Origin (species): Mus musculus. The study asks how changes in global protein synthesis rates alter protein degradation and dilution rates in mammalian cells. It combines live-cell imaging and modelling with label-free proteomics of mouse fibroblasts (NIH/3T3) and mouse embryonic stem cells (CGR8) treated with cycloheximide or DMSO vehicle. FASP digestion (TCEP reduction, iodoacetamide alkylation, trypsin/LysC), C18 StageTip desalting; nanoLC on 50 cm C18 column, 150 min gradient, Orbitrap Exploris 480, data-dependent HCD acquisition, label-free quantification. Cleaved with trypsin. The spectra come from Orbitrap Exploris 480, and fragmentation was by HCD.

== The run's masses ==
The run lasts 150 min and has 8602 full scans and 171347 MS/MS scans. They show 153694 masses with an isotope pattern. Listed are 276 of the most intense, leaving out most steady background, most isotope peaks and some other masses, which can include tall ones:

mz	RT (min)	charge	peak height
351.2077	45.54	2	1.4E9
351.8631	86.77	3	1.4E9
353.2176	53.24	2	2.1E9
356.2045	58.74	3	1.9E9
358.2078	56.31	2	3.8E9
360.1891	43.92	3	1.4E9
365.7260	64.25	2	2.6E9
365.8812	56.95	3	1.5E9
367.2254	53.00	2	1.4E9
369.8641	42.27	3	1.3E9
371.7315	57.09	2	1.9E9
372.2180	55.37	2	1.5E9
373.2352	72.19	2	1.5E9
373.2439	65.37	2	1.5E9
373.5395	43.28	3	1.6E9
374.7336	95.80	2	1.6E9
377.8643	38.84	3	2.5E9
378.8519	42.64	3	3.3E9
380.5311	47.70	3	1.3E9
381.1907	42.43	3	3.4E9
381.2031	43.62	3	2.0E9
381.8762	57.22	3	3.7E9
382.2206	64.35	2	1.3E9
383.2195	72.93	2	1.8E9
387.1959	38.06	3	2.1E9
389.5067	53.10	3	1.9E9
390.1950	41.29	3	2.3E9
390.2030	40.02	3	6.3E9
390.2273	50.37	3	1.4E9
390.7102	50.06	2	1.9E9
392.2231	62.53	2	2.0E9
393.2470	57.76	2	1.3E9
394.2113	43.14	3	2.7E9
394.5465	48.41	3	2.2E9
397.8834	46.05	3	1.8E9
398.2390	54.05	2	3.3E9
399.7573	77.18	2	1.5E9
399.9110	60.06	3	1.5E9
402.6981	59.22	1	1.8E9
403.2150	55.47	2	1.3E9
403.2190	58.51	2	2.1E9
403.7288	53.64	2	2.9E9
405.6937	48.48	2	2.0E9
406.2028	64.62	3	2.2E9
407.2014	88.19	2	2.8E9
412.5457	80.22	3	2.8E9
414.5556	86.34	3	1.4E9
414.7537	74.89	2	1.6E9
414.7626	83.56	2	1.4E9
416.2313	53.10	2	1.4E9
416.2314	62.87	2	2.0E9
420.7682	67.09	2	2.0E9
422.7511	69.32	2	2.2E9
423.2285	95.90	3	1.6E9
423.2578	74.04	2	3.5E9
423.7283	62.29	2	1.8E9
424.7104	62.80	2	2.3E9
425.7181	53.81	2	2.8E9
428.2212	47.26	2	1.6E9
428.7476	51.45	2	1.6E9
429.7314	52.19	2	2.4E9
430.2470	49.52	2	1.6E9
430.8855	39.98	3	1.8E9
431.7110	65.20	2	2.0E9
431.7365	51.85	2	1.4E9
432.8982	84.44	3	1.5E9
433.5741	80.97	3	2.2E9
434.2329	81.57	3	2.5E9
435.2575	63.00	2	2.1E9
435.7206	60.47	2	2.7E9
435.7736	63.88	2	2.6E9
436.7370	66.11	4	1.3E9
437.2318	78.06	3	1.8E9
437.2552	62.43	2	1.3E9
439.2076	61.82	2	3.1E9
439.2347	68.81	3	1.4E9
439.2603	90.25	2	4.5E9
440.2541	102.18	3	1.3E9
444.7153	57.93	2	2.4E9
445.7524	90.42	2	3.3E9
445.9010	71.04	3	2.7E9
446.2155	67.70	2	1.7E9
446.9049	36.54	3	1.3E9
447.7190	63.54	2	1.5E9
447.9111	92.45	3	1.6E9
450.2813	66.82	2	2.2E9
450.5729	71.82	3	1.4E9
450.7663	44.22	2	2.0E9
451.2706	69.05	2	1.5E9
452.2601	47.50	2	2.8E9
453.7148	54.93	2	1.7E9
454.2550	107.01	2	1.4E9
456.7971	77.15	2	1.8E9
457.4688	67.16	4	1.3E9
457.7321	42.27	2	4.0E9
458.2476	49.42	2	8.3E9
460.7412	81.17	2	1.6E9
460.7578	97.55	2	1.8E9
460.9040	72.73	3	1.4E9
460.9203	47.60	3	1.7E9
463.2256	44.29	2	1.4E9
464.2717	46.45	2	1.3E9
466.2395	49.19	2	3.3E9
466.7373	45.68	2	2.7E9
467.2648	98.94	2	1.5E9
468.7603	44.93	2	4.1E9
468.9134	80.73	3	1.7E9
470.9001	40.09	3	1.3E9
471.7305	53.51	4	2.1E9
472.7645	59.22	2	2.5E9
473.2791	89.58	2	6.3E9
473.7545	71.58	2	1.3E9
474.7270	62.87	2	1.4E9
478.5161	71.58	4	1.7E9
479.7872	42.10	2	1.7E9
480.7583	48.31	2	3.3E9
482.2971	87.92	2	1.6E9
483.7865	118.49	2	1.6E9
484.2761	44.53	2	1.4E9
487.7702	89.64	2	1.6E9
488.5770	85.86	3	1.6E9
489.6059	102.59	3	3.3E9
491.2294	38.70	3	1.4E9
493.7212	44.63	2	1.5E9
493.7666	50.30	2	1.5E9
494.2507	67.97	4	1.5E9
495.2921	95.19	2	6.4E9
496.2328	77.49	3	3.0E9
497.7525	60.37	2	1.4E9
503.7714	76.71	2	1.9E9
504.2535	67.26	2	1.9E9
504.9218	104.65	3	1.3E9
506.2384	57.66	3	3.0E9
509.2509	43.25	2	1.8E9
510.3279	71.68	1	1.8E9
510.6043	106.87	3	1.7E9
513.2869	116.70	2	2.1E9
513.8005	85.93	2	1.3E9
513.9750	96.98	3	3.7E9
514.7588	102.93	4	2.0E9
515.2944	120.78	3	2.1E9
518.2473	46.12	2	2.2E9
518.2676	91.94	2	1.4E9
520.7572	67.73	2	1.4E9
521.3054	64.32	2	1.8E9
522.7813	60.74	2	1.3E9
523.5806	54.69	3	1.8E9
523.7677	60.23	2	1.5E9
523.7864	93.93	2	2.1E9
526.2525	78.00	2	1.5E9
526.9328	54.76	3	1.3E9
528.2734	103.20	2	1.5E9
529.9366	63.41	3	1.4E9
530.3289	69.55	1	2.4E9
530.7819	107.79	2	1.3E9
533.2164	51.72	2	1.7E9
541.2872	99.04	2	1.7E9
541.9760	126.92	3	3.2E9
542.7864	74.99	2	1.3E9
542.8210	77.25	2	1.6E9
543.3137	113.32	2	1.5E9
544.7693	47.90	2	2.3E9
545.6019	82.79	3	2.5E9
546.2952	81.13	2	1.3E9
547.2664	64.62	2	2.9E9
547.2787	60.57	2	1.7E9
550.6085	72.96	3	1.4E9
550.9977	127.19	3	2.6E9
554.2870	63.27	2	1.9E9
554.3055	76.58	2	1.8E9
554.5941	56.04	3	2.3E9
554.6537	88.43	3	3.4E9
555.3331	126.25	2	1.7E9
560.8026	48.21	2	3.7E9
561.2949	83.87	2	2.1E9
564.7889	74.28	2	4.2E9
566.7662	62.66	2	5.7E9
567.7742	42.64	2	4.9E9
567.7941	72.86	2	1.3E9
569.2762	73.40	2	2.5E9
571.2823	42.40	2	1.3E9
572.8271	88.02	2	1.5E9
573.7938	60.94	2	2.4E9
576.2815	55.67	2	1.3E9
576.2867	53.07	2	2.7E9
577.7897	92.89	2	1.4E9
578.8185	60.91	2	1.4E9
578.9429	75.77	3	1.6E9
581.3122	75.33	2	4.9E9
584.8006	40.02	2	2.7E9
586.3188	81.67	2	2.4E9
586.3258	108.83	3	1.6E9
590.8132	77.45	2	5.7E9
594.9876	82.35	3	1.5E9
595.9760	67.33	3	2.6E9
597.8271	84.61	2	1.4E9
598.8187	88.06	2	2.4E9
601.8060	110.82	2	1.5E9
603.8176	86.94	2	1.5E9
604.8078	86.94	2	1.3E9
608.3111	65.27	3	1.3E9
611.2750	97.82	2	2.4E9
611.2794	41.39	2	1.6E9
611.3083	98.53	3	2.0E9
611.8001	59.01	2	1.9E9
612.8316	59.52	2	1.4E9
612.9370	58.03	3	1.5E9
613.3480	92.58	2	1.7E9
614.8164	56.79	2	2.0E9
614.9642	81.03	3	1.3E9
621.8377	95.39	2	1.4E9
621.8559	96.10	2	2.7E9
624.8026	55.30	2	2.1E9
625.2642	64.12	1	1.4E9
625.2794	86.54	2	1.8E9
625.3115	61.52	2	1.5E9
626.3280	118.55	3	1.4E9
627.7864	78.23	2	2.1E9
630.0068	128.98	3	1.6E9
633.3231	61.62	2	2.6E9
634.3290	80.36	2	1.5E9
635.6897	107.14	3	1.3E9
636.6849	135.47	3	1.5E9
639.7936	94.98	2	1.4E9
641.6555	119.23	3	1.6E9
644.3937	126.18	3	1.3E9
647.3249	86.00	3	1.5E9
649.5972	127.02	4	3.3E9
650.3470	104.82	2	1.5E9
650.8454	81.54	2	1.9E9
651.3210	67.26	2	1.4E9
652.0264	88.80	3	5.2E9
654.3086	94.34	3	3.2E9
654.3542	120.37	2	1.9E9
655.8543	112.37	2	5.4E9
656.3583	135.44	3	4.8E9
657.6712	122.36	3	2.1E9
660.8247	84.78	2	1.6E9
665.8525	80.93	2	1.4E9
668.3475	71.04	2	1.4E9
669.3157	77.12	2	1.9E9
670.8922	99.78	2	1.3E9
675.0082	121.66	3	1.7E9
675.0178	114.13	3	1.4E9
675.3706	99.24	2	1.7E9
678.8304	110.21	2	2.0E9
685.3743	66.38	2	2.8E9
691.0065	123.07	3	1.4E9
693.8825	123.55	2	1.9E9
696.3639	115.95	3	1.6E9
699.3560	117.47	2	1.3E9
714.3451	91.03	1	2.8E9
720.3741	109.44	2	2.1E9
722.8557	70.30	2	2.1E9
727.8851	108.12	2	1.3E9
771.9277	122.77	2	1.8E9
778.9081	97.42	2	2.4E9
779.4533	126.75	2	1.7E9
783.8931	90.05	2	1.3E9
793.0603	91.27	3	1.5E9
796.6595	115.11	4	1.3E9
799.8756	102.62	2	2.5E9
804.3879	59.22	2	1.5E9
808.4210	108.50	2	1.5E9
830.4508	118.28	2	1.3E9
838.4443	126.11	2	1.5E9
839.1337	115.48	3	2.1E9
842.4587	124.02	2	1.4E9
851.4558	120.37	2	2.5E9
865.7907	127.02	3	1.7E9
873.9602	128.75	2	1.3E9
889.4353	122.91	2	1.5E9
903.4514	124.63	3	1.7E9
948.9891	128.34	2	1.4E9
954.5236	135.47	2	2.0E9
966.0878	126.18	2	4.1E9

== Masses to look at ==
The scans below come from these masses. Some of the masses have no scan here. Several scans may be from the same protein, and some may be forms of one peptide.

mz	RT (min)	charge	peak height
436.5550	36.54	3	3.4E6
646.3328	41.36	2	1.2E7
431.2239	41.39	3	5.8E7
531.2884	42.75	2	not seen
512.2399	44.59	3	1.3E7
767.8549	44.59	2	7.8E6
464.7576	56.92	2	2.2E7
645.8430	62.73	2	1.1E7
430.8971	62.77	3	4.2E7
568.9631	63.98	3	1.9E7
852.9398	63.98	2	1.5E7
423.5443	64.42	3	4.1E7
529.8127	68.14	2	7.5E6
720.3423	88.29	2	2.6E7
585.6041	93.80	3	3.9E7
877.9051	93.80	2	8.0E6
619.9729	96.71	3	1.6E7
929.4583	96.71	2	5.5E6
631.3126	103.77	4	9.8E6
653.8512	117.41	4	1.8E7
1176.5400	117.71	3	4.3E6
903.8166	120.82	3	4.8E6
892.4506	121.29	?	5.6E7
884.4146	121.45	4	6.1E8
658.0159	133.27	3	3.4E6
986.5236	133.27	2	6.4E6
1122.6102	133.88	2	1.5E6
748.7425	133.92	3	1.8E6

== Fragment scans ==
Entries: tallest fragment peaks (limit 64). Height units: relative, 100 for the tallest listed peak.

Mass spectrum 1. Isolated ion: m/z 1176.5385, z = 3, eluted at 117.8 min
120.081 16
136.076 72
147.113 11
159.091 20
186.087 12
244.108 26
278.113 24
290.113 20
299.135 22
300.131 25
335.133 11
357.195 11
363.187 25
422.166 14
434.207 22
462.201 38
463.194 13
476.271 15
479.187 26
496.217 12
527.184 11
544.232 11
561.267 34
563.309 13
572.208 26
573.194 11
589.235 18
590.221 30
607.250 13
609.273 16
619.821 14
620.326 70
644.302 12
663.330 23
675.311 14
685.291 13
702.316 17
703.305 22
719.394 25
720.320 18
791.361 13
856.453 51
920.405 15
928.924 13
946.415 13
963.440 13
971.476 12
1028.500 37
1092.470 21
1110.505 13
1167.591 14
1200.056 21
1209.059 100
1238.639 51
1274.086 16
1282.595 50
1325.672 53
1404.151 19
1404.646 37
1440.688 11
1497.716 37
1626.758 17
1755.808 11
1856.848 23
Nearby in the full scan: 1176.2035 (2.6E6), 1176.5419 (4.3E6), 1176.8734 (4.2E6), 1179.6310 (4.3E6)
Labelled peaks:
  147.113 y1
  363.187 y3
  476.271 y4
  563.309 y5
  620.326 y6
  719.394 y7
  856.453 y8
  971.476 y9
  1028.500 y10
  1238.639 y12
  619.821 y12^2
  1325.672 y13
  663.330 y13^2
  1440.688 y14
  1497.716 y15
  1626.758 y16
  1755.808 y17
  1856.848 y18
  928.924 y18^2
  1209.059 y23^2
  1282.595 y24^2
  1404.151 y26^2
  422.166 b4
  479.187 b5
  607.250 b6
  963.440 b9
  1110.505 b10
  920.405 y18-NH3^2
  1200.056 y23-H2O^2
  1274.086 y24-NH3^2
  290.113 b3-H2O
  589.235 b6-H2O
  590.221 b6-NH3
  702.316 b7-H2O
  703.305 b7-NH3
  946.415 b9-NH3
  186.087 int(GQ)
  244.108 int(GW)
  278.113 int(YN)
  299.135 int(PSN)
  300.131 int(NGQ)
  335.133 int(YNG)
  357.195 int(IGW)
  462.201 int(PSNY)
  463.194 int(YNGQ)
  561.267 int(PSNYV)
  120.081 imm(F)
  136.076 imm(Y)
  159.091 imm(W)
  1404.646 y26^2 iso1
Sequences that fit:
  GSYNGQIGWFPSNYVTEEGDSPLGDHVGSLSEK selected as M+1 (99%)
Source protein: SH2/SH3 adapter protein Nck1 (Nck1, Q99M51)

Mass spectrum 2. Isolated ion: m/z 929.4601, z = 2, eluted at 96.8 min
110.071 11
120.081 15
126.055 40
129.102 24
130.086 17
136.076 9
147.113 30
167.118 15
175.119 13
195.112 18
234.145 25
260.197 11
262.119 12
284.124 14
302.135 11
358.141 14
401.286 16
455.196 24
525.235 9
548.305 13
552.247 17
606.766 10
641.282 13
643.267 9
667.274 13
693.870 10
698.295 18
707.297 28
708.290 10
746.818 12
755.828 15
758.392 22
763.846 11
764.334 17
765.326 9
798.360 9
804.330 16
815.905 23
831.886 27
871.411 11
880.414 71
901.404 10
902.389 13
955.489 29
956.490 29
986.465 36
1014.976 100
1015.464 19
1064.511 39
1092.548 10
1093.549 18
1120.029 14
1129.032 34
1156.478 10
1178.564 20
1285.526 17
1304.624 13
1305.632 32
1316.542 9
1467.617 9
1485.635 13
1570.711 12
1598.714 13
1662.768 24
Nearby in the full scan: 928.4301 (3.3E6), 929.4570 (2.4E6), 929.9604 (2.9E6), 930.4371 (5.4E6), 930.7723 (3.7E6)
Labelled peaks:
  147.113 y1
  260.197 y2
  262.119 b2
  1156.478 b9
  1285.526 b10
  643.267 b10^2
  1485.635 b12
  1598.714 b13
  129.102 y1-H2O
  130.086 y1-NH3
  1467.617 b12-H2O
  120.081 imm(F)
  136.076 imm(Y)
Sequences that fit:
  FNYMAEREDELSLIK (90%)
Source protein: SH2/SH3 adapter protein Nck1 (Nck1, Q99M51)

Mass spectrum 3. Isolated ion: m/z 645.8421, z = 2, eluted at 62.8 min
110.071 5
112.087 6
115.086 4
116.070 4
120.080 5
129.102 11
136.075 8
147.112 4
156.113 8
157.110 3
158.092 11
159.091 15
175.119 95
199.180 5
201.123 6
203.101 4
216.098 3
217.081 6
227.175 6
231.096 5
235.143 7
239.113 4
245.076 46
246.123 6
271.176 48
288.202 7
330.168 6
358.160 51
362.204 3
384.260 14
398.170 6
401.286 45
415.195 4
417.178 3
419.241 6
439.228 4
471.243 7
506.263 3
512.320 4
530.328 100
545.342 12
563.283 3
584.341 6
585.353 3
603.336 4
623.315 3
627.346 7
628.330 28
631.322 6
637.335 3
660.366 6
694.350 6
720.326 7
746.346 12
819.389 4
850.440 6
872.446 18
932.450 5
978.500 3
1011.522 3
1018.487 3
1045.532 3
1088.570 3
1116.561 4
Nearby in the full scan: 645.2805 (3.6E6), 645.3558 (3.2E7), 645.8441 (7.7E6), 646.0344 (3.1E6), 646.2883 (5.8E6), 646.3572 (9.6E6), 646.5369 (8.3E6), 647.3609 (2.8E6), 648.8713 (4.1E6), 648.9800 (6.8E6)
Labelled peaks:
  175.119 y1
  545.342 y5
  660.366 y6
  872.446 y8
  419.241 b3
  631.322 b5
  746.346 b6
  932.450 b8
  1045.532 b9
  1116.561 b10
  157.110 y1-H2O
  158.092 y1-NH3
  1011.522 y9-NH3
  506.263 y9-NH3^2
  235.143 a2
  1088.570 a10
  637.335 parent-NH3^2
  112.087 imm(R-NH3)
  136.075 imm(Y)
Sequences that fit:
  YVRPDDVSLAR (99%)
Source protein: Importin-4 (Ipo4, Q8VI75)

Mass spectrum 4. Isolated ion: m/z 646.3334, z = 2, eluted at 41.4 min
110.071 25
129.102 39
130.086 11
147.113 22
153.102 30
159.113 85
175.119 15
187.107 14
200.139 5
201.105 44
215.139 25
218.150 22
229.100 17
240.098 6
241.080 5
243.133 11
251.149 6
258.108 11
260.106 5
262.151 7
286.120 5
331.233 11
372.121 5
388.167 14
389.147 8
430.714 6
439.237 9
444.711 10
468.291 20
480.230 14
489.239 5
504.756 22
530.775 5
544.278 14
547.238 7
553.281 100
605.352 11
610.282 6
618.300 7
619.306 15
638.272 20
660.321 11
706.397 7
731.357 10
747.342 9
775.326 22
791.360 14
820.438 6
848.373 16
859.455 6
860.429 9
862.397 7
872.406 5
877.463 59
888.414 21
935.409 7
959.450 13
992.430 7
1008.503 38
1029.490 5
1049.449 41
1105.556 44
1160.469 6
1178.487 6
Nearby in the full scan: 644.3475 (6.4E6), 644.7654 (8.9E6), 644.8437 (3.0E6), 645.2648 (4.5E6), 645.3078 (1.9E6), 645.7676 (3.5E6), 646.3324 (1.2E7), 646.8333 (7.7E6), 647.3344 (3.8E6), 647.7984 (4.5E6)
Labelled peaks:
  147.113 y1
  218.150 y2
  331.233 y3
  468.291 y4
  605.352 y5
  706.397 y6
  820.438 y7
  877.463 y8
  439.237 y8^2
  1008.503 y9
  504.756 y9^2
  1105.556 y10
  553.281 y10^2
  187.107 b2
  129.102 y1-H2O
  130.086 y1-NH3
  200.139 y2-H2O
  859.455 y8-H2O
  860.429 y8-NH3
  544.278 y10-H2O^2
  159.113 a2
  201.105 int(PM-CO)
  229.100 int(PM)
  251.149 int(HL)
  286.120 int(PMG)
  638.272 int(PMGNTH)
  110.071 imm(H)
Sequences that fit:
  SVPMGNTHHLAK (99%)
Source protein: Importin-4 (Ipo4, Q8VI75)

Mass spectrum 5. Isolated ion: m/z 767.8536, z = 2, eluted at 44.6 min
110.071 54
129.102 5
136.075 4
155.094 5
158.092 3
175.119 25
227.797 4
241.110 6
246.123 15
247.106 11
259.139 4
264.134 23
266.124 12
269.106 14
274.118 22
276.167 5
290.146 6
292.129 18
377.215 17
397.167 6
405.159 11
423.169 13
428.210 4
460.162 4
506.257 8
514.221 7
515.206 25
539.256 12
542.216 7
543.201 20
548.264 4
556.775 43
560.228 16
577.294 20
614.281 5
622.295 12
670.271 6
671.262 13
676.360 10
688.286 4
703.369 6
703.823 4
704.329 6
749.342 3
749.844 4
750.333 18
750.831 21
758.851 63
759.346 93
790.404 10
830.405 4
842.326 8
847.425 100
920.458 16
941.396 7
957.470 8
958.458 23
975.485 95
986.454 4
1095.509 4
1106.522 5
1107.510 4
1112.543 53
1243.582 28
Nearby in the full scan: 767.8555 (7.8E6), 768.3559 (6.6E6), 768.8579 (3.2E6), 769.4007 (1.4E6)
Labelled peaks:
  175.119 y1
  276.167 y2
  377.215 y3
  506.257 y4
  577.294 y5
  676.360 y6
  790.404 y7
  847.425 y8
  975.485 y9
  1112.543 y10
  556.775 y10^2
  1243.582 y11
  622.295 y11^2
  703.823 y12^2
  292.129 b2
  423.169 b3
  560.228 b4
  688.286 b5
  158.092 y1-NH3
  259.139 y2-NH3
  830.405 y8-NH3
  957.470 y9-H2O
  958.458 y9-NH3
  1095.509 y10-NH3
  548.264 y10-NH3^2
  274.118 b2-H2O
  405.159 b3-H2O
  542.216 b4-H2O
  543.201 b4-NH3
  670.271 b5-H2O
  671.262 b5-NH3
  842.326 b7-NH3
  941.396 b8-NH3
  264.134 a2
  758.851 parent-H2O^2
  759.346 parent-NH3^2
  241.110 int(MH-CO)
  266.124 int(HQ)
  269.106 int(MH)
  397.167 int(MHQ)
  110.071 imm(H)
  136.075 imm(Y)
  704.329 y12^2 iso1
Sequences that fit:
  QYMHQGNVAETTR (99%)
Source protein: Coiled-coil and C2 domain-containing protein 1B (Cc2d1b, Q8BRN9)

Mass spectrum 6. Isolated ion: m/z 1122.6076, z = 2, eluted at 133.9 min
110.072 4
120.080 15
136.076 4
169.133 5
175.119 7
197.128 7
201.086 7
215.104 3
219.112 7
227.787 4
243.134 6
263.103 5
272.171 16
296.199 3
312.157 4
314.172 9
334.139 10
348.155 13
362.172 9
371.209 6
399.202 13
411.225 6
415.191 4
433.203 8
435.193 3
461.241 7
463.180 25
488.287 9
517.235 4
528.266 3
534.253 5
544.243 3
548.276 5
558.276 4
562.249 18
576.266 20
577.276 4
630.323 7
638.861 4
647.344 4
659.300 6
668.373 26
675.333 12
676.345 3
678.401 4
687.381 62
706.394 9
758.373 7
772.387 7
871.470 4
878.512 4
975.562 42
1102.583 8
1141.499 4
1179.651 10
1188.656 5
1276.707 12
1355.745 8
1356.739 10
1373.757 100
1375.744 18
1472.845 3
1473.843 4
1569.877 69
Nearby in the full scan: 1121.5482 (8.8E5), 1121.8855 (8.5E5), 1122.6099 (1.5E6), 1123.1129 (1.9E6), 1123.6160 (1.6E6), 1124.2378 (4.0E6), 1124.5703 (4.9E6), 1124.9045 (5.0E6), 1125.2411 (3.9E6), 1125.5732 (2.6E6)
Labelled peaks:
  175.119 y1
  272.171 y2
  668.373 y6
  878.512 y8
  975.562 y9
  1179.651 y11
  1276.707 y12
  638.861 y12^2
  1373.757 y13
  687.381 y13^2
  1569.877 y15
  215.104 b2
  362.172 b3
  433.203 b4
  562.249 b5
  675.333 b6
  772.387 b7
  1355.745 y13-H2O
  1356.739 y13-NH3
  415.191 b4-H2O
  544.243 b5-H2O
  534.253 a5
  647.344 a6
  169.133 int(PV-CO)
  197.128 int(PV)
  201.086 int(AE)
  219.112 int(FA)
  243.134 int(EL)
  263.103 int(DF)
  314.172 int(AEL)
  334.139 int(DFA)
  348.155 int(FAE)
  399.202 int(PPGF)
  411.225 int(AELP)
  461.241 int(FAEL)
  463.180 int(DFAE)
  120.080 imm(F)
Sequences that fit:
  VDFAELPVPPGFPPIPGLEPR (99%)
Source protein: Coiled-coil and C2 domain-containing protein 1B (Cc2d1b, Q8BRN9)

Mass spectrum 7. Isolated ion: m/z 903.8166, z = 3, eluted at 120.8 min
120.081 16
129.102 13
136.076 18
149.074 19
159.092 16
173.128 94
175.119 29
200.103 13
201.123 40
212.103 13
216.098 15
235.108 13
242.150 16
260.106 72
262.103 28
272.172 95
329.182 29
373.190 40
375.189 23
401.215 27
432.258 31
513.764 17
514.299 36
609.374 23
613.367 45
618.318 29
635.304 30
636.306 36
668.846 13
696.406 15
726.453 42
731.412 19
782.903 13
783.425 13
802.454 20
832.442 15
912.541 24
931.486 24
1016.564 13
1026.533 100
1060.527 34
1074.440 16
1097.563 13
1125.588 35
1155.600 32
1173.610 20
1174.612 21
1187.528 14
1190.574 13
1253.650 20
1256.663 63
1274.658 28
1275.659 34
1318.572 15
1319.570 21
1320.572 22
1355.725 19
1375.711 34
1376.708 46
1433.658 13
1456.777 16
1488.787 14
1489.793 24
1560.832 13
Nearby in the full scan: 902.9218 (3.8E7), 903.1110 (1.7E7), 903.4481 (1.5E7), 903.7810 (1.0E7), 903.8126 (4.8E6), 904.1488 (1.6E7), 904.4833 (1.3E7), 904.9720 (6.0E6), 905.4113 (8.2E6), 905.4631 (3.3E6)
Labelled peaks:
  175.119 y1
  272.172 y2
  401.215 y3
  514.299 y4
  613.367 y5
  726.453 y6
  912.541 y7
  1155.600 y9
  1256.663 y10
  1355.725 y11
  1456.777 y12
  609.374 b5
  696.406 b6
  783.425 b7
  1026.533 b9
  513.764 b9^2
  1125.588 b10
  1253.650 b11
  618.318 b11-H2O^2
  668.846 b12-H2O^2
  216.098 int(SQ)
  159.092 imm(W)
Sequences that fit:
  LREPLSSQDVQTVTENWLVLEPR (90%)
Source protein: Coiled-coil and C2 domain-containing protein 1B (Cc2d1b, Q8BRN9)
Probable co-eluting peptide: SLQADTTNTDTALTTLEEALADKER, charge 3, m/z 903.11; its peaks: b2 201.123, b3 329.182, y3 432.258, y8 931.486, y9 1060.527, y10 1173.610, y11 1274.658, y12 1375.711, y13 1488.787

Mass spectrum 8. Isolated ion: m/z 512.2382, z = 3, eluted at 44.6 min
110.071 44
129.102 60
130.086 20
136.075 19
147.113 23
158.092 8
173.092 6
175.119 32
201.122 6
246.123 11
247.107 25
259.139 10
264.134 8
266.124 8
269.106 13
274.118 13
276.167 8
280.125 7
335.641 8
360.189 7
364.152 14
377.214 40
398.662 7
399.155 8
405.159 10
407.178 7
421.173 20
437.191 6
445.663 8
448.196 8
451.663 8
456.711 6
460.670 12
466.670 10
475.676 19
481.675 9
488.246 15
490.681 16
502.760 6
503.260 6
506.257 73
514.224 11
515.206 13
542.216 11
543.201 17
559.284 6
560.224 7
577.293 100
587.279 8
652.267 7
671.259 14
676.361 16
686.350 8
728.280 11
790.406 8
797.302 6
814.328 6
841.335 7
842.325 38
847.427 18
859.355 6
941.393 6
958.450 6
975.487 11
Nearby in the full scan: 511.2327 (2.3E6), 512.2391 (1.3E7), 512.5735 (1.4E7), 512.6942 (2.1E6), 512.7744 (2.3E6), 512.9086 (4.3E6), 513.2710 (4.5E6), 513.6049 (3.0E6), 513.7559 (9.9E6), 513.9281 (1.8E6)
The same neutral mass as scan 5, at another charge and at about the same time. The peaks in common include that scan's y2, y3, y4, y5, y6, y7, y8 and y9.
Labelled peaks:
  175.119 y1
  276.167 y2
  377.214 y3
  506.257 y4
  577.293 y5
  676.361 y6
  790.406 y7
  847.427 y8
  975.487 y9
  488.246 y9^2
  560.224 b4
  859.355 b7
  158.092 y1-NH3
  259.139 y2-NH3
  360.189 y3-NH3
  559.284 y5-H2O
  958.450 y9-NH3
  274.118 b2-H2O
  405.159 b3-H2O
  542.216 b4-H2O
  543.201 b4-NH3
  671.259 b5-NH3
  335.641 b5-H2O^2
  728.280 b6-NH3
  364.152 b6-H2O^2
  841.335 b7-H2O
  842.325 b7-NH3
  421.173 b7-H2O^2
  941.393 b8-NH3
  264.134 a2
  266.124 int(HQ)
  269.106 int(MH)
  437.191 int(HQGN)
  110.071 imm(H)
  136.075 imm(Y)
Sequences that fit:
  QYMHQGNVAETTR (99%)
Source protein: Coiled-coil and C2 domain-containing protein 1B (Cc2d1b, Q8BRN9)

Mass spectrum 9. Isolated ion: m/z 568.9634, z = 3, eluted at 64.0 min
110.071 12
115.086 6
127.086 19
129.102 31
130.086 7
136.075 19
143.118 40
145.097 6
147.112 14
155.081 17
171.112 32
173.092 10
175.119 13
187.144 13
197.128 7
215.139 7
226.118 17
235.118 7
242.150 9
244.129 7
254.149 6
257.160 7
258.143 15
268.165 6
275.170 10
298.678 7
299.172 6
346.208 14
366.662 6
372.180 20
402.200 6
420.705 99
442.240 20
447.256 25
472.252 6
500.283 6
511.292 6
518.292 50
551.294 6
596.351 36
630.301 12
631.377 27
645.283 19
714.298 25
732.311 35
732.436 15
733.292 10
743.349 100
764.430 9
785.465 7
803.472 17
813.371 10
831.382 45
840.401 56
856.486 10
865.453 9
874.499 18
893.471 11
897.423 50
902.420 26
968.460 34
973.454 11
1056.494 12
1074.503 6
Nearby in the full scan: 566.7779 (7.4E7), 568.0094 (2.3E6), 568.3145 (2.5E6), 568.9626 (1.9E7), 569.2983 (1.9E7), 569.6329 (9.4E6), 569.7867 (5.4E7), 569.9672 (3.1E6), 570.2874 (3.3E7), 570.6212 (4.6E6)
Labelled peaks:
  147.112 y1
  275.170 y2
  346.208 y3
  447.256 y4
  518.292 y5
  631.377 y6
  874.499 y9
  402.200 b4
  645.283 b6
  732.311 b7
  366.662 b7^2
  831.382 b8
  902.420 b9
  973.454 b10
  1074.503 b11
  129.102 y1-H2O
  130.086 y1-NH3
  257.160 y2-H2O
  258.143 y2-NH3
  500.283 y5-H2O
  856.486 y9-H2O
  714.298 b7-H2O
  813.371 b8-H2O
  1056.494 b11-H2O
  226.118 int(AAT-H2O)
  242.150 int(VAA)
  244.129 int(AAT)
Sequences that fit:
  KGSEQDSVAATLATAQK (99%)
Source protein: Coiled-coil and C2 domain-containing protein 1B (Cc2d1b, Q8BRN9)

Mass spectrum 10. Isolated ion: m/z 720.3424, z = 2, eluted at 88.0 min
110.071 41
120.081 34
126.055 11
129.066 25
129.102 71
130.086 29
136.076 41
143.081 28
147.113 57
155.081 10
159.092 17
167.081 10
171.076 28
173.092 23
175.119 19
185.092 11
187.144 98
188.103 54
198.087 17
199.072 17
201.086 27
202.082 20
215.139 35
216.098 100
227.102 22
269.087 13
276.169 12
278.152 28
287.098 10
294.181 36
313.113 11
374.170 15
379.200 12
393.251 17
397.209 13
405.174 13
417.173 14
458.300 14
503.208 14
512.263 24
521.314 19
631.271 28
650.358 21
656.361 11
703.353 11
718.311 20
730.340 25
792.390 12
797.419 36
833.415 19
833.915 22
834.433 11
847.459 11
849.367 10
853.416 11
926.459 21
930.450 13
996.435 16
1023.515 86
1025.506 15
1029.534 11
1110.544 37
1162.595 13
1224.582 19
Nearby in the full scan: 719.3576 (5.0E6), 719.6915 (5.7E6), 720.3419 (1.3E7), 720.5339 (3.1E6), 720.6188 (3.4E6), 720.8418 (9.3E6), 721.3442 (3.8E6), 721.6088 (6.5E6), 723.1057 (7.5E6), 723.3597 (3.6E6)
Labelled peaks:
  147.113 y1
  294.181 y2
  393.251 y3
  521.314 y4
  650.358 y5
  797.419 y6
  926.459 y7
  1023.515 y8
  512.263 y8^2
  1110.544 y9
  1224.582 y10
  216.098 b2
  417.173 b4
  129.102 y1-H2O
  130.086 y1-NH3
  276.169 y2-H2O
  198.087 b2-H2O
  199.072 b2-NH3
  313.113 b3-NH3
  188.103 a2
  167.081 int(SP-H2O)
  185.092 int(SP)
  202.082 int(NS)
  227.102 int(PE)
  374.170 int(PEF)
  405.174 int(FEQ)
  631.271 int(PEFEQ)
  730.340 int(PEFEQV)
  120.081 imm(F)
Sequences that fit:
  NTNSPEFEQVFK (99%)
Source protein: Coiled-coil and C2 domain-containing protein 1B (Cc2d1b, Q8BRN9)

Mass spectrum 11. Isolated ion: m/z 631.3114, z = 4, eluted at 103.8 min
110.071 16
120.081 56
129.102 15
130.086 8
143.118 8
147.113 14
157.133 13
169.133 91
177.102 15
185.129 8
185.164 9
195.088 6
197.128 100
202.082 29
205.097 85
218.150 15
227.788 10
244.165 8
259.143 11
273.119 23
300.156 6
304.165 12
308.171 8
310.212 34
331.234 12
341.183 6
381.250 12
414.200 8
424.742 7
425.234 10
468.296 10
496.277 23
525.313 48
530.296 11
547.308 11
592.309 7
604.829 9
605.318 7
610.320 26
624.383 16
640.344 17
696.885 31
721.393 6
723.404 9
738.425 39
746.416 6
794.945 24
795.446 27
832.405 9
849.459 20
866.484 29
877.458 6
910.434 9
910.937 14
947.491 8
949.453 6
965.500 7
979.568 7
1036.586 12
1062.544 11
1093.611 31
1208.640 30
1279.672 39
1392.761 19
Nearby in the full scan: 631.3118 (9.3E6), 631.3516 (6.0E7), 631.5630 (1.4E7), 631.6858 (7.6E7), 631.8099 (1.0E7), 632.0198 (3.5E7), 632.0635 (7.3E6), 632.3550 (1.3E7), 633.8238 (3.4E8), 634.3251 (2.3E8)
Labelled peaks:
  147.113 y1
  244.165 y2
  910.434 y17^2
  202.082 b2
  273.119 b3
  129.102 y1-H2O
  130.086 y1-NH3
  832.405 b17-NH3^2
  110.071 imm(H)
  120.081 imm(F)
  910.937 y17^2 iso1
Sequences that fit:
  SNAIFGLGVLAEHGGC[Carbamidomethyl]PAQDHFPK (60%)
Source protein: Importin-4 (Ipo4, Q8VI75), if the peptide is right
Probable co-eluting peptide: FGVPVIADGGIQNVGHIAK, charge 3, m/z 631.35; its peaks: b2 205.097, y2 218.150, b3 304.165, y3 331.234, y4 468.296, y5 525.313, y6 624.383, y7 738.425, y8 866.484, y9 979.568, y10 1036.586, y11 1093.611, y12 1208.640, y13 1279.672, y14 1392.761

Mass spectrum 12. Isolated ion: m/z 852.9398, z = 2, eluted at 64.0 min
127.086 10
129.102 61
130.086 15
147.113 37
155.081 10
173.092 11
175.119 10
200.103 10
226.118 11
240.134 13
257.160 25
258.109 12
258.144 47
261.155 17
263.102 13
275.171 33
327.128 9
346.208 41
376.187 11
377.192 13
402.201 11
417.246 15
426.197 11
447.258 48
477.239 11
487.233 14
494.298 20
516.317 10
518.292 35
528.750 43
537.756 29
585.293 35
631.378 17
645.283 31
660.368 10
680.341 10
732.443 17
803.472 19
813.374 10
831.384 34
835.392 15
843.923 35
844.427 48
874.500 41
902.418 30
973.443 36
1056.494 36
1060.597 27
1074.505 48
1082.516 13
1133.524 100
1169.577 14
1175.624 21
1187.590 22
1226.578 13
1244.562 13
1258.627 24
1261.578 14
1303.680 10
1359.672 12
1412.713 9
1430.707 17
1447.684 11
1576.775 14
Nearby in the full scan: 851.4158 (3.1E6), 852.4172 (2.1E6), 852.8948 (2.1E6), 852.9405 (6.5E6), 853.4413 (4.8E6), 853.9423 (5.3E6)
The same neutral mass as scan 9, at another charge and at about the same time. Recurring here: that scan's b11, y1, y2, y3, y4, y5, y6 and y9.
Labelled peaks:
  147.113 y1
  275.171 y2
  346.208 y3
  447.258 y4
  518.292 y5
  631.378 y6
  874.500 y9
  1060.597 y11
  1175.624 y12
  1303.680 y13
  1576.775 y16
  402.201 b4
  645.283 b6
  831.384 b8
  902.418 b9
  487.233 b10^2
  1074.505 b11
  537.756 b11^2
  1187.590 b12
  1258.627 b13
  1359.672 b14
  680.341 b14^2
  1430.707 b15
  129.102 y1-H2O
  130.086 y1-NH3
  257.160 y2-H2O
  258.144 y2-NH3
  813.374 b8-H2O
  1056.494 b11-H2O
  528.750 b11-H2O^2
  1169.577 b12-H2O
  585.293 b12-H2O^2
  844.427 parent-NH3^2
  155.081 int(AT-H2O)
  173.092 int(AT)
  200.103 int(AQ)
  258.109 int(EQ)
Sequences that fit:
  KGSEQDSVAATLATAQK (99%)
Source protein: Coiled-coil and C2 domain-containing protein 1B (Cc2d1b, Q8BRN9)

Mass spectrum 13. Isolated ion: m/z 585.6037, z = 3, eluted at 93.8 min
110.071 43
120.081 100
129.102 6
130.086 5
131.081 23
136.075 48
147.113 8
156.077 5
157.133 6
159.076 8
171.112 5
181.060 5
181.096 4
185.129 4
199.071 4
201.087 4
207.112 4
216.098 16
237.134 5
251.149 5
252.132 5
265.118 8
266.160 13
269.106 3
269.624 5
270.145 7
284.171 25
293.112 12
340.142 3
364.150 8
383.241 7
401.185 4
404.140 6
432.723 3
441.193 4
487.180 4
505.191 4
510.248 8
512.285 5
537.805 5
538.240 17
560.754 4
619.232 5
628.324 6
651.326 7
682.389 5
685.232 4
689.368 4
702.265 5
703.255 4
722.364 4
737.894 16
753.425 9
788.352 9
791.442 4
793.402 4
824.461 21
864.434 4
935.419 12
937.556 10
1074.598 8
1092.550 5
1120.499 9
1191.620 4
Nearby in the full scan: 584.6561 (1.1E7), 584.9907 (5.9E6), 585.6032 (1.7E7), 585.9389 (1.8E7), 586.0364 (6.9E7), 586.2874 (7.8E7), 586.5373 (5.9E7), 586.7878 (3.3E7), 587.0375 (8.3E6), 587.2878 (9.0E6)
Labelled peaks:
  147.113 y1
  284.171 y2
  628.324 y5
  788.352 y6
  935.419 y7
  1120.499 y9
  560.754 y9^2
  159.076 b2
  129.102 y1-H2O
  130.086 y1-NH3
  266.160 y2-H2O
  131.081 a2
  157.133 int(AL-CO)
  171.112 int(LG)
  185.129 int(AL)
  201.087 int(EA)
  251.149 int(LH)
  265.118 int(YE-CO)
  293.112 int(YE)
  364.150 int(AYE)
  505.191 int(C[Carbamidomethyl]C[Carbamidomethyl]AL)
  110.071 imm(H)
  120.081 imm(F)
  136.075 imm(Y)
Sequences that fit:
  SAYEALGQFC[Carbamidomethyl]C[Carbamidomethyl]ALHK (99%)
Source protein: Importin-4 (Ipo4, Q8VI75)
Probable co-eluting peptide: SQSSNDTFPTAMHIAAAVEVHK, charge 4, m/z 586.04; its peaks: b2 216.098, y3 383.241, y4 512.285, b6 619.232, y6 682.389, y7 753.425, y8 824.461, y10 1074.598

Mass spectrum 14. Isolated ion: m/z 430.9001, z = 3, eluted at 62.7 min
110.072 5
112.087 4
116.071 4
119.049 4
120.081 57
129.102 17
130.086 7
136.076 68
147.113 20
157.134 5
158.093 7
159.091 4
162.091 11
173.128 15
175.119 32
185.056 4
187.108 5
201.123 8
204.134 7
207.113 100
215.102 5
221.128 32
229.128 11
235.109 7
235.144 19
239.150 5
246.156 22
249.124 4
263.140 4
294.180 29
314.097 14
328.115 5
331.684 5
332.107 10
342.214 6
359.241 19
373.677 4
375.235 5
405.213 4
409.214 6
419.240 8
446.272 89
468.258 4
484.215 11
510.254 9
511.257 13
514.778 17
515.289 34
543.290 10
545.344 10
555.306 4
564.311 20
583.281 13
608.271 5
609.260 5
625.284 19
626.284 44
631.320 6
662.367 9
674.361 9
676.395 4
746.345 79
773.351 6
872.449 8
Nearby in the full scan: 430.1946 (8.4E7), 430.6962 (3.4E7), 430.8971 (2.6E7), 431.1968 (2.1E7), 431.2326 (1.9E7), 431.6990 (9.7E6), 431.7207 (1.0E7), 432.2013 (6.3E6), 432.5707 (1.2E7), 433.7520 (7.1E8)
The same neutral mass as scan 3, at another charge and at about the same time. Recurring here: that scan's b3, b5, b6, y1, y5 and y8.
Labelled peaks:
  175.119 y1
  246.156 y2
  359.241 y3
  446.272 y4
  545.344 y5
  872.449 y8
  514.778 y9^2
  564.311 y10^2
  263.140 b2
  419.240 b3
  631.320 b5
  746.345 b6
  373.677 b6^2
  158.093 y1-NH3
  229.128 y2-NH3
  342.214 y3-NH3
  555.306 y10-H2O^2
  235.144 a2
  173.128 int(SL-CO)
  187.108 int(VS)
  201.123 int(SL)
  215.102 int(DV)
  328.115 int(PDD)
  468.258 int(VRPD)
  484.215 int(RPDD)
  112.087 imm(R-NH3)
  136.076 imm(Y)
Sequences that fit:
  YVRPDDVSLAR (90%)
Source protein: Importin-4 (Ipo4, Q8VI75)

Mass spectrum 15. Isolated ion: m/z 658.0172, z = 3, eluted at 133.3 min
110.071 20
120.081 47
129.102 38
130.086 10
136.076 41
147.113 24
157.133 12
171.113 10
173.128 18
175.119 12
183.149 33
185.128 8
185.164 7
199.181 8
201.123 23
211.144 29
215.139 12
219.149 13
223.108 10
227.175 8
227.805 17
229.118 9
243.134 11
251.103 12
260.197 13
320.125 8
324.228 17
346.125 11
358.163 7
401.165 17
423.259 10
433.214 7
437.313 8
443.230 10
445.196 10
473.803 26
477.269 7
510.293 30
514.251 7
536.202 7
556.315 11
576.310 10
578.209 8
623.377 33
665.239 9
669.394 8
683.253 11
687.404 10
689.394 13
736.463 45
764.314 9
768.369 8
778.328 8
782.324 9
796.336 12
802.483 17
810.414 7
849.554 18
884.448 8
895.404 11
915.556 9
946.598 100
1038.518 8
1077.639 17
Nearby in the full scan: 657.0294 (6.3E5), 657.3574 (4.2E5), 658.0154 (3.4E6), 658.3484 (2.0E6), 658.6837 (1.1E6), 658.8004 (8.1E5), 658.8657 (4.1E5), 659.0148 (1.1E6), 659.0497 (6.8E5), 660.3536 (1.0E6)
Labelled peaks:
  147.113 y1
  260.197 y2
  423.259 y3
  510.293 y4
  623.377 y5
  736.463 y6
  946.598 y8
  473.803 y8^2
  1077.639 y9
  201.123 b2
  796.336 b7
  895.404 b8
  129.102 y1-H2O
  130.086 y1-NH3
  778.328 b7-H2O
  173.128 a2
  183.149 int(PL-CO)
  199.181 int(LL-CO)
  211.144 int(PL)
  223.108 int(SY-CO)
  227.175 int(LL)
  229.118 int(EV)
  251.103 int(SY)
  324.228 int(PLL)
  346.125 int(SEE)
  358.163 int(EEV)
  437.313 int(PLLL)
  445.196 int(SEEV)
  477.269 int(LLSY)
  687.404 int(PLLLSY)
  136.076 imm(Y)
Sequences that fit:
  ISSYSEEVMPLLLSYLK (99%)
Source protein: Importin-4 (Ipo4, Q8VI75)

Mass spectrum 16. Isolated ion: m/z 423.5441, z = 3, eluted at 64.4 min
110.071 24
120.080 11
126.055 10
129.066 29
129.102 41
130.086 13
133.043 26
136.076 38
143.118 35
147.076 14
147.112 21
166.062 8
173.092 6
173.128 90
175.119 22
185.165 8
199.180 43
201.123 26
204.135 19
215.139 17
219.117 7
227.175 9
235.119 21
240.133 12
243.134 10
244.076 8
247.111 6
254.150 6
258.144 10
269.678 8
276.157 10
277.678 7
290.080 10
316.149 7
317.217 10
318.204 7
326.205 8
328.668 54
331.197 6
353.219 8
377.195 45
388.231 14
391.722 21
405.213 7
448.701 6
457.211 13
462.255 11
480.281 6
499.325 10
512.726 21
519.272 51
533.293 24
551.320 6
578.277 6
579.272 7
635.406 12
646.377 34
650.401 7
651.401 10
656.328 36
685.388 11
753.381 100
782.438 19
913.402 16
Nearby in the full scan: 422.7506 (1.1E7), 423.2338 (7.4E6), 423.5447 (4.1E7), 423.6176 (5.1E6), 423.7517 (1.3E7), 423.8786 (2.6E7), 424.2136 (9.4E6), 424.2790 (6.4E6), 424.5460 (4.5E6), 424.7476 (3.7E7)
Labelled peaks:
  175.119 y1
  388.231 y3
  519.272 y4
  656.328 y5
  328.668 y5^2
  753.381 y6
  377.195 y6^2
  457.211 y7^2
  578.277 y9^2
  227.175 b2
  448.701 y7-NH3^2
  512.726 y8-H2O^2
  199.180 a2
  579.272 int(PHMNV)
  110.071 imm(H)
  133.043 imm(C(cam))
Sequences that fit:
  LLEC[Carbamidomethyl]PHMNVR (99%)
Source protein: Importin-4 (Ipo4, Q8VI75)

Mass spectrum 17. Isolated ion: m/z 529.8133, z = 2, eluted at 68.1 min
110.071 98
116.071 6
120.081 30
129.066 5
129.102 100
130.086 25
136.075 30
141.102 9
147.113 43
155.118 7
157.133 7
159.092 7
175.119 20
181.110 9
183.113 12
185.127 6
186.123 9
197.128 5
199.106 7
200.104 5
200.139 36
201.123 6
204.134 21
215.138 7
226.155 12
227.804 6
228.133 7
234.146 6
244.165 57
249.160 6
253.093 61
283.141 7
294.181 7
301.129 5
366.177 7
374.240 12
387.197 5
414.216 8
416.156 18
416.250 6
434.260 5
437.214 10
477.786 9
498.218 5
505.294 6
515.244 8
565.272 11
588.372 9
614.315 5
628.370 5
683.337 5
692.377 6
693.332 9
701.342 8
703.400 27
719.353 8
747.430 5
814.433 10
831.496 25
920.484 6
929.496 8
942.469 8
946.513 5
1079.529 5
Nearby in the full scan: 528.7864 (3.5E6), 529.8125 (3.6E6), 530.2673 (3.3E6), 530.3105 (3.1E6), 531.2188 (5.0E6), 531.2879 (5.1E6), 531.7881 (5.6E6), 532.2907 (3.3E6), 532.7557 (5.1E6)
Labelled peaks:
  147.113 y1
  204.134 y2
  374.240 y4
  244.165 y5^2
  588.372 y6
  703.400 y7
  831.496 y8
  416.250 y8^2
  228.133 b2
  129.102 y1-H2O
  130.086 y1-NH3
  186.123 y2-H2O
  200.139 a2
Sequences that fit:
  NLKDTLGLGK (70%)
  NLKDTLGIGK (30%)
Source protein: SH2/SH3 adapter protein Nck1 (Nck1, Q99M51) (or a close relative)

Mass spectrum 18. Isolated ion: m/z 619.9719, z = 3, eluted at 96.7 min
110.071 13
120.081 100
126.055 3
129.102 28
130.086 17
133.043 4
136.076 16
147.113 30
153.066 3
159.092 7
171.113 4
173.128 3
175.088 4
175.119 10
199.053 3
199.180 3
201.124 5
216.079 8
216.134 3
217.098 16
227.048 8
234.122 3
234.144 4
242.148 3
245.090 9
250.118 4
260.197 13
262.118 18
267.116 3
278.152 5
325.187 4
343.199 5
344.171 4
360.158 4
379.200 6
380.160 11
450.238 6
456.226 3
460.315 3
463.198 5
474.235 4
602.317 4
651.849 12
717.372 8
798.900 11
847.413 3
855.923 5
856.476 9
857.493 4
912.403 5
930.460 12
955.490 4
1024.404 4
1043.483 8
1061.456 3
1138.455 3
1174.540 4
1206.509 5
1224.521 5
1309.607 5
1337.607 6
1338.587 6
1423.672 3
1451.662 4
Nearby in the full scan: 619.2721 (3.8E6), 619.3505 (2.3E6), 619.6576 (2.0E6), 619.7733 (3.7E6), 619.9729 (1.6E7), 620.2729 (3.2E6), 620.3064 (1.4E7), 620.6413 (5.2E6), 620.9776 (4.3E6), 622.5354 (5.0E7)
The same neutral mass as scan 2, at another charge and at about the same time. Recurring here: scan 2's b2, y1 and y2.
Labelled peaks:
  147.113 y1
  260.197 y2
  460.315 y4
  651.849 y11^2
  717.372 y12^2
  798.900 y13^2
  855.923 y14^2
  262.118 b2
  912.403 b7
  129.102 y1-H2O
  130.086 y1-NH3
  245.090 b2-NH3
  1138.455 b9-H2O
  234.122 a2
  173.128 int(LS-CO)
  201.124 int(LS)
  120.081 imm(F)
  136.076 imm(Y)
Sequences that fit:
  FNYMAEREDELSLIK (99%)
Source protein: SH2/SH3 adapter protein Nck1 (Nck1, Q99M51)

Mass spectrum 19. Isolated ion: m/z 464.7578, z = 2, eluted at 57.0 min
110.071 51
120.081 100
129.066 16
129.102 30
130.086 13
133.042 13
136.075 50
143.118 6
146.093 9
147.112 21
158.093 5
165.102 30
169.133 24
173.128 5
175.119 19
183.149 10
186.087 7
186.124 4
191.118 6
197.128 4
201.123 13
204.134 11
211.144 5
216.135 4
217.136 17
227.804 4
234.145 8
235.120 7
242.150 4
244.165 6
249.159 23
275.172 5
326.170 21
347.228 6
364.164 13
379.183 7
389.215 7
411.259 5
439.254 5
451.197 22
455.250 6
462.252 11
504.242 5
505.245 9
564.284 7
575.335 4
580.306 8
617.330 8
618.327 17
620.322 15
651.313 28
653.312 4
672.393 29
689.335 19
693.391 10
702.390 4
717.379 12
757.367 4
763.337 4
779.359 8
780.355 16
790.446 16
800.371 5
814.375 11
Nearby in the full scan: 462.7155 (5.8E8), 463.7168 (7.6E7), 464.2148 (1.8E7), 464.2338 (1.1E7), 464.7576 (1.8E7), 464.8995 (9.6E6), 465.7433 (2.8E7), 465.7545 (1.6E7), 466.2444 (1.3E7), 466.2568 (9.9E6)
Labelled peaks:
  147.112 y1
  234.145 y2
  347.228 y3
  462.252 y4
  575.335 y5
  672.393 y6
  129.066 b2
  129.102 y1-H2O
  130.086 y1-NH3
  216.135 y2-H2O
  564.284 b6-H2O
Sequences that fit:
  AGQPIDLSK (90%)
Source protein: Coiled-coil and C2 domain-containing protein 1B (Cc2d1b, Q8BRN9)

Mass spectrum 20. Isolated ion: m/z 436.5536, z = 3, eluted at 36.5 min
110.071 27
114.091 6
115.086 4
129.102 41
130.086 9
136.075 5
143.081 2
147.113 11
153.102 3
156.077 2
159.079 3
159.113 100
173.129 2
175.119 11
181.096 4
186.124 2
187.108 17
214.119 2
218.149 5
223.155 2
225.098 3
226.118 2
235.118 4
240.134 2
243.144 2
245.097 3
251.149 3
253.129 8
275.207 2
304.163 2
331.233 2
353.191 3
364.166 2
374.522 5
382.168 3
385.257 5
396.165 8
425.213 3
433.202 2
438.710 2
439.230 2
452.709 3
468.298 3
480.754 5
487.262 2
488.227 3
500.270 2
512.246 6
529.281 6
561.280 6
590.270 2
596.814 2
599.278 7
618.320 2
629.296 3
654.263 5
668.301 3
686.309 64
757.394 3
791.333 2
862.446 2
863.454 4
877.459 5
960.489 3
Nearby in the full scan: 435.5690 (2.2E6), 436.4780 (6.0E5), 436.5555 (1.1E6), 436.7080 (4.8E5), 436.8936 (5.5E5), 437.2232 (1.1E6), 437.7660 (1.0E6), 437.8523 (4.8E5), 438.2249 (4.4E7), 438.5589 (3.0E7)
Against scan 4, this peptide measures about 15.99 Da heavier. Recurring here: that scan's b2, y1, y2, y3, y4, y8 and y8^2. Shifted by that mass, divided by the ion's charge: that scan's y10^2 to 561.280.
Labelled peaks:
  147.113 y1
  218.149 y2
  331.233 y3
  468.298 y4
  877.459 y8
  439.230 y8^2
  561.280 y10^2
  374.522 y10^3
  187.108 b2
  129.102 y1-H2O
  130.086 y1-NH3
  529.281 y10-CH4SO^2
  159.113 a2
  223.155 int(HL-CO)
  245.097 int(PM[Oxidation])
  251.149 int(HL)
  654.263 int(PM[Oxidation]GNTH)
  110.071 imm(H)
Sequences that fit:
  SVPM[Oxidation]GNTHHLAK (99%)
Source protein: Importin-4 (Ipo4, Q8VI75)
Probable co-eluting peptide: SVSSSSYR, charge 2, m/z 436.71; its peaks: y1 175.119, y3 425.213, y4 512.246, y5 599.278, y6 686.309

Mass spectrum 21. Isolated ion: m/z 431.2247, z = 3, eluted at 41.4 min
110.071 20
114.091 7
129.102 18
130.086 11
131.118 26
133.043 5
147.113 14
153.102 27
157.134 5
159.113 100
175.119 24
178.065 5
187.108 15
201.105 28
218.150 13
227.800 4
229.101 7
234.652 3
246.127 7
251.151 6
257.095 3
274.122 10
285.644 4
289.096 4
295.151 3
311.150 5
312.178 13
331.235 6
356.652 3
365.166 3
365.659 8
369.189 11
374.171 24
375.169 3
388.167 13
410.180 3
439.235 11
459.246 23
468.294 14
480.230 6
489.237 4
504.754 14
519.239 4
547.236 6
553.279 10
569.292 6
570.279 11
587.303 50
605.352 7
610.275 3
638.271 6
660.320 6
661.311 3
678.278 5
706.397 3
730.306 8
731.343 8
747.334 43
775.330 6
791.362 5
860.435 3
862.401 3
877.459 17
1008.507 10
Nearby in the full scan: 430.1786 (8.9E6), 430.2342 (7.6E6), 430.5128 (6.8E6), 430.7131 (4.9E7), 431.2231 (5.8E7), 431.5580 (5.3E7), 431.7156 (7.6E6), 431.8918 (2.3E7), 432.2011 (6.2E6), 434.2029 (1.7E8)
Same neutral mass as scan 4, at another charge and at about the same time. Shared peaks include scan 4's y4, y5, y6, y8, y8^2, y9, y9^2 and y10^2.
Labelled peaks:
  147.113 y1
  218.150 y2
  331.235 y3
  468.294 y4
  234.652 y4^2
  605.352 y5
  706.397 y6
  877.459 y8
  439.235 y8^2
  1008.507 y9
  504.754 y9^2
  553.279 y10^2
  369.189 y10^3
  187.108 b2
  129.102 y1-H2O
  130.086 y1-NH3
  860.435 y8-NH3
  159.113 a2
  410.180 int(GNTH)
  459.246 int(HHLA)
  638.271 int(PMGNTH)
  110.071 imm(H)
Sequences that fit:
  SVPMGNTHHLAK (99%)
Source protein: Importin-4 (Ipo4, Q8VI75)

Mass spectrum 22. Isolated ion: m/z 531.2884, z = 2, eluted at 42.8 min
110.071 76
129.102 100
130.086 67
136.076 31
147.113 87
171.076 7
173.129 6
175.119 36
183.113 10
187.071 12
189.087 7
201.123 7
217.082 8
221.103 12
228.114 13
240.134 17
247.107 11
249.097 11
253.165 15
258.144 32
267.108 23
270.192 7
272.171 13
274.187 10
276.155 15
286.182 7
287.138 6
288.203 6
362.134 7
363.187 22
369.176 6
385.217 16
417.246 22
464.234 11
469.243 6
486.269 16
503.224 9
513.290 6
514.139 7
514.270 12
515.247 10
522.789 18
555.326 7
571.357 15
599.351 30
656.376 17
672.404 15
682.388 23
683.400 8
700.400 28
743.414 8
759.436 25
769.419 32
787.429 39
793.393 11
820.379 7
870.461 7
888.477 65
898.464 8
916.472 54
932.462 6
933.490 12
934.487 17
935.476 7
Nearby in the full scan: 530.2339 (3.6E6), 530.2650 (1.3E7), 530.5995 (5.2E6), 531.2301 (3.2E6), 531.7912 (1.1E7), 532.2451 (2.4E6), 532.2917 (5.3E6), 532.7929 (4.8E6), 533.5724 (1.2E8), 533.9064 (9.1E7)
Labelled peaks: -
Sequences that fit: no reliable match

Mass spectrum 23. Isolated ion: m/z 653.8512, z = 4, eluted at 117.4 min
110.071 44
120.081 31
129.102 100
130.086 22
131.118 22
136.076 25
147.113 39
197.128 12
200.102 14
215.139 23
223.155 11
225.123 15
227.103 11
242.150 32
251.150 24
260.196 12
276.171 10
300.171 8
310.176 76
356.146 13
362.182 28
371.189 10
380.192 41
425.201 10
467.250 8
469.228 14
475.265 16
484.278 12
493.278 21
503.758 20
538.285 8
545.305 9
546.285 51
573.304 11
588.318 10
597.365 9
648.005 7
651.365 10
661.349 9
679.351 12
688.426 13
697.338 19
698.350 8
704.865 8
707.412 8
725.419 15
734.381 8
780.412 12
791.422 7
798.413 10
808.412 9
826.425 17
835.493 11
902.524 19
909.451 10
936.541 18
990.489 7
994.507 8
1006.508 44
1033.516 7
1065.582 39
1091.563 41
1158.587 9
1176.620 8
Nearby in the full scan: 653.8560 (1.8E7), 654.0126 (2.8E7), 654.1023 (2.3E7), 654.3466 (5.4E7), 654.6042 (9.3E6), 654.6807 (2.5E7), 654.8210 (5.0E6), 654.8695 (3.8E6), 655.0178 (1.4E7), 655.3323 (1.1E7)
Labelled peaks:
  147.113 y1
  260.196 y2
  225.123 y5^3
  994.507 y8
  1091.563 y9
  546.285 y9^2
  242.150 b2
  371.189 b3
  484.278 b4
  597.365 b5
  725.419 b6
  129.102 y1-H2O
  130.086 y1-NH3
  467.250 b4-NH3
  707.412 b6-H2O
  110.071 imm(H)
  120.081 imm(F)
Sequences that fit:
  QLEILQLAQAQGLDPPSHHFELK (90%)
Source protein: Coiled-coil and C2 domain-containing protein 1B (Cc2d1b, Q8BRN9)
Probable co-eluting peptide: EIHLWFKPEELIDYK, charge 3, m/z 654.01; its peaks: y2 310.176, b3 380.192, y3 425.201, b4 493.278, y4 538.285, b5 679.351, y6 780.412, b6 826.425, y7 909.451, y8 1006.508

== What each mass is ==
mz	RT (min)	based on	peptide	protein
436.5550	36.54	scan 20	SVPM[Oxidation]GNTHHLAK	Ipo4
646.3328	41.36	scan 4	SVPMGNTHHLAK	Ipo4
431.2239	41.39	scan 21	SVPMGNTHHLAK	Ipo4
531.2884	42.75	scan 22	unlabelled	-
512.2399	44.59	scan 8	QYMHQGNVAETTR	Cc2d1b
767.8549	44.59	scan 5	QYMHQGNVAETTR	Cc2d1b
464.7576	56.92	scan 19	AGQPIDLSK	Cc2d1b
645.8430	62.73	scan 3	YVRPDDVSLAR	Ipo4
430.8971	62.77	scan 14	YVRPDDVSLAR	Ipo4
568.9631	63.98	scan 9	KGSEQDSVAATLATAQK	Cc2d1b
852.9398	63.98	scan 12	KGSEQDSVAATLATAQK	Cc2d1b
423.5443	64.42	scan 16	LLEC[Carbamidomethyl]PHMNVR	Ipo4
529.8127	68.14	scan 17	NLKDTLGLGK (I or L uncertain)	Nck1 (or a close relative)
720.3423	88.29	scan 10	NTNSPEFEQVFK	Cc2d1b
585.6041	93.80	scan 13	SAYEALGQFC[Carbamidomethyl]C[Carbamidomethyl]ALHK	Ipo4
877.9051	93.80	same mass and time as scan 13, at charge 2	SAYEALGQFC[Carbamidomethyl]C[Carbamidomethyl]ALHK	Ipo4
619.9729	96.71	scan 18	FNYMAEREDELSLIK	Nck1
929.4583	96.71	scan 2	FNYMAEREDELSLIK	Nck1
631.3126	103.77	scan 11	SNAIFGLGVLAEHGGC[Carbamidomethyl]PAQDHFPK (uncertain)	Ipo4, if the peptide is right
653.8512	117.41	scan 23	QLEILQLAQAQGLDPPSHHFELK	Cc2d1b
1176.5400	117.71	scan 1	GSYNGQIGWFPSNYVTEEGDSPLGDHVGSLSEK selected as M+1	Nck1
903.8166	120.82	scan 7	LREPLSSQDVQTVTENWLVLEPR	Cc2d1b
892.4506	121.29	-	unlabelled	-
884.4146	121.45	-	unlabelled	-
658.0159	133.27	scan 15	ISSYSEEVMPLLLSYLK	Ipo4
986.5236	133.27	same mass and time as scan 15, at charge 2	ISSYSEEVMPLLLSYLK	Ipo4
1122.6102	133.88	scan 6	VDFAELPVPPGFPPIPGLEPR	Cc2d1b
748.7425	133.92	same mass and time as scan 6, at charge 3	VDFAELPVPPGFPPIPGLEPR	Cc2d1b

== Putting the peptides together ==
- Scans 1, 2, 17 and 18: 3 peptides of SH2/SH3 adapter protein Nck1 (Nck1, Q99M51). These scans cover residues 70-79, 115-129 and 146-178 of its 377 residues. 1 of the peptides could also come from a close relative.
- Scans 3, 4, 13, 14, 15, 16, 20 and 21: 5 peptides of Importin-4 (Ipo4, Q8VI75). These scans cover residues 190-200, 429-457, 706-715 and 717-731 of its 1082 residues. Scan 11 may belong here too.
- Scans 5, 6, 7, 8, 9, 10, 12, 19 and 23: 7 peptides of Coiled-coil and C2 domain-containing protein 1B (Cc2d1b, Q8BRN9). These scans cover residues 432-469, 572-580, 630-642, 653-675, 738-749 and 824-846 of its 848 residues.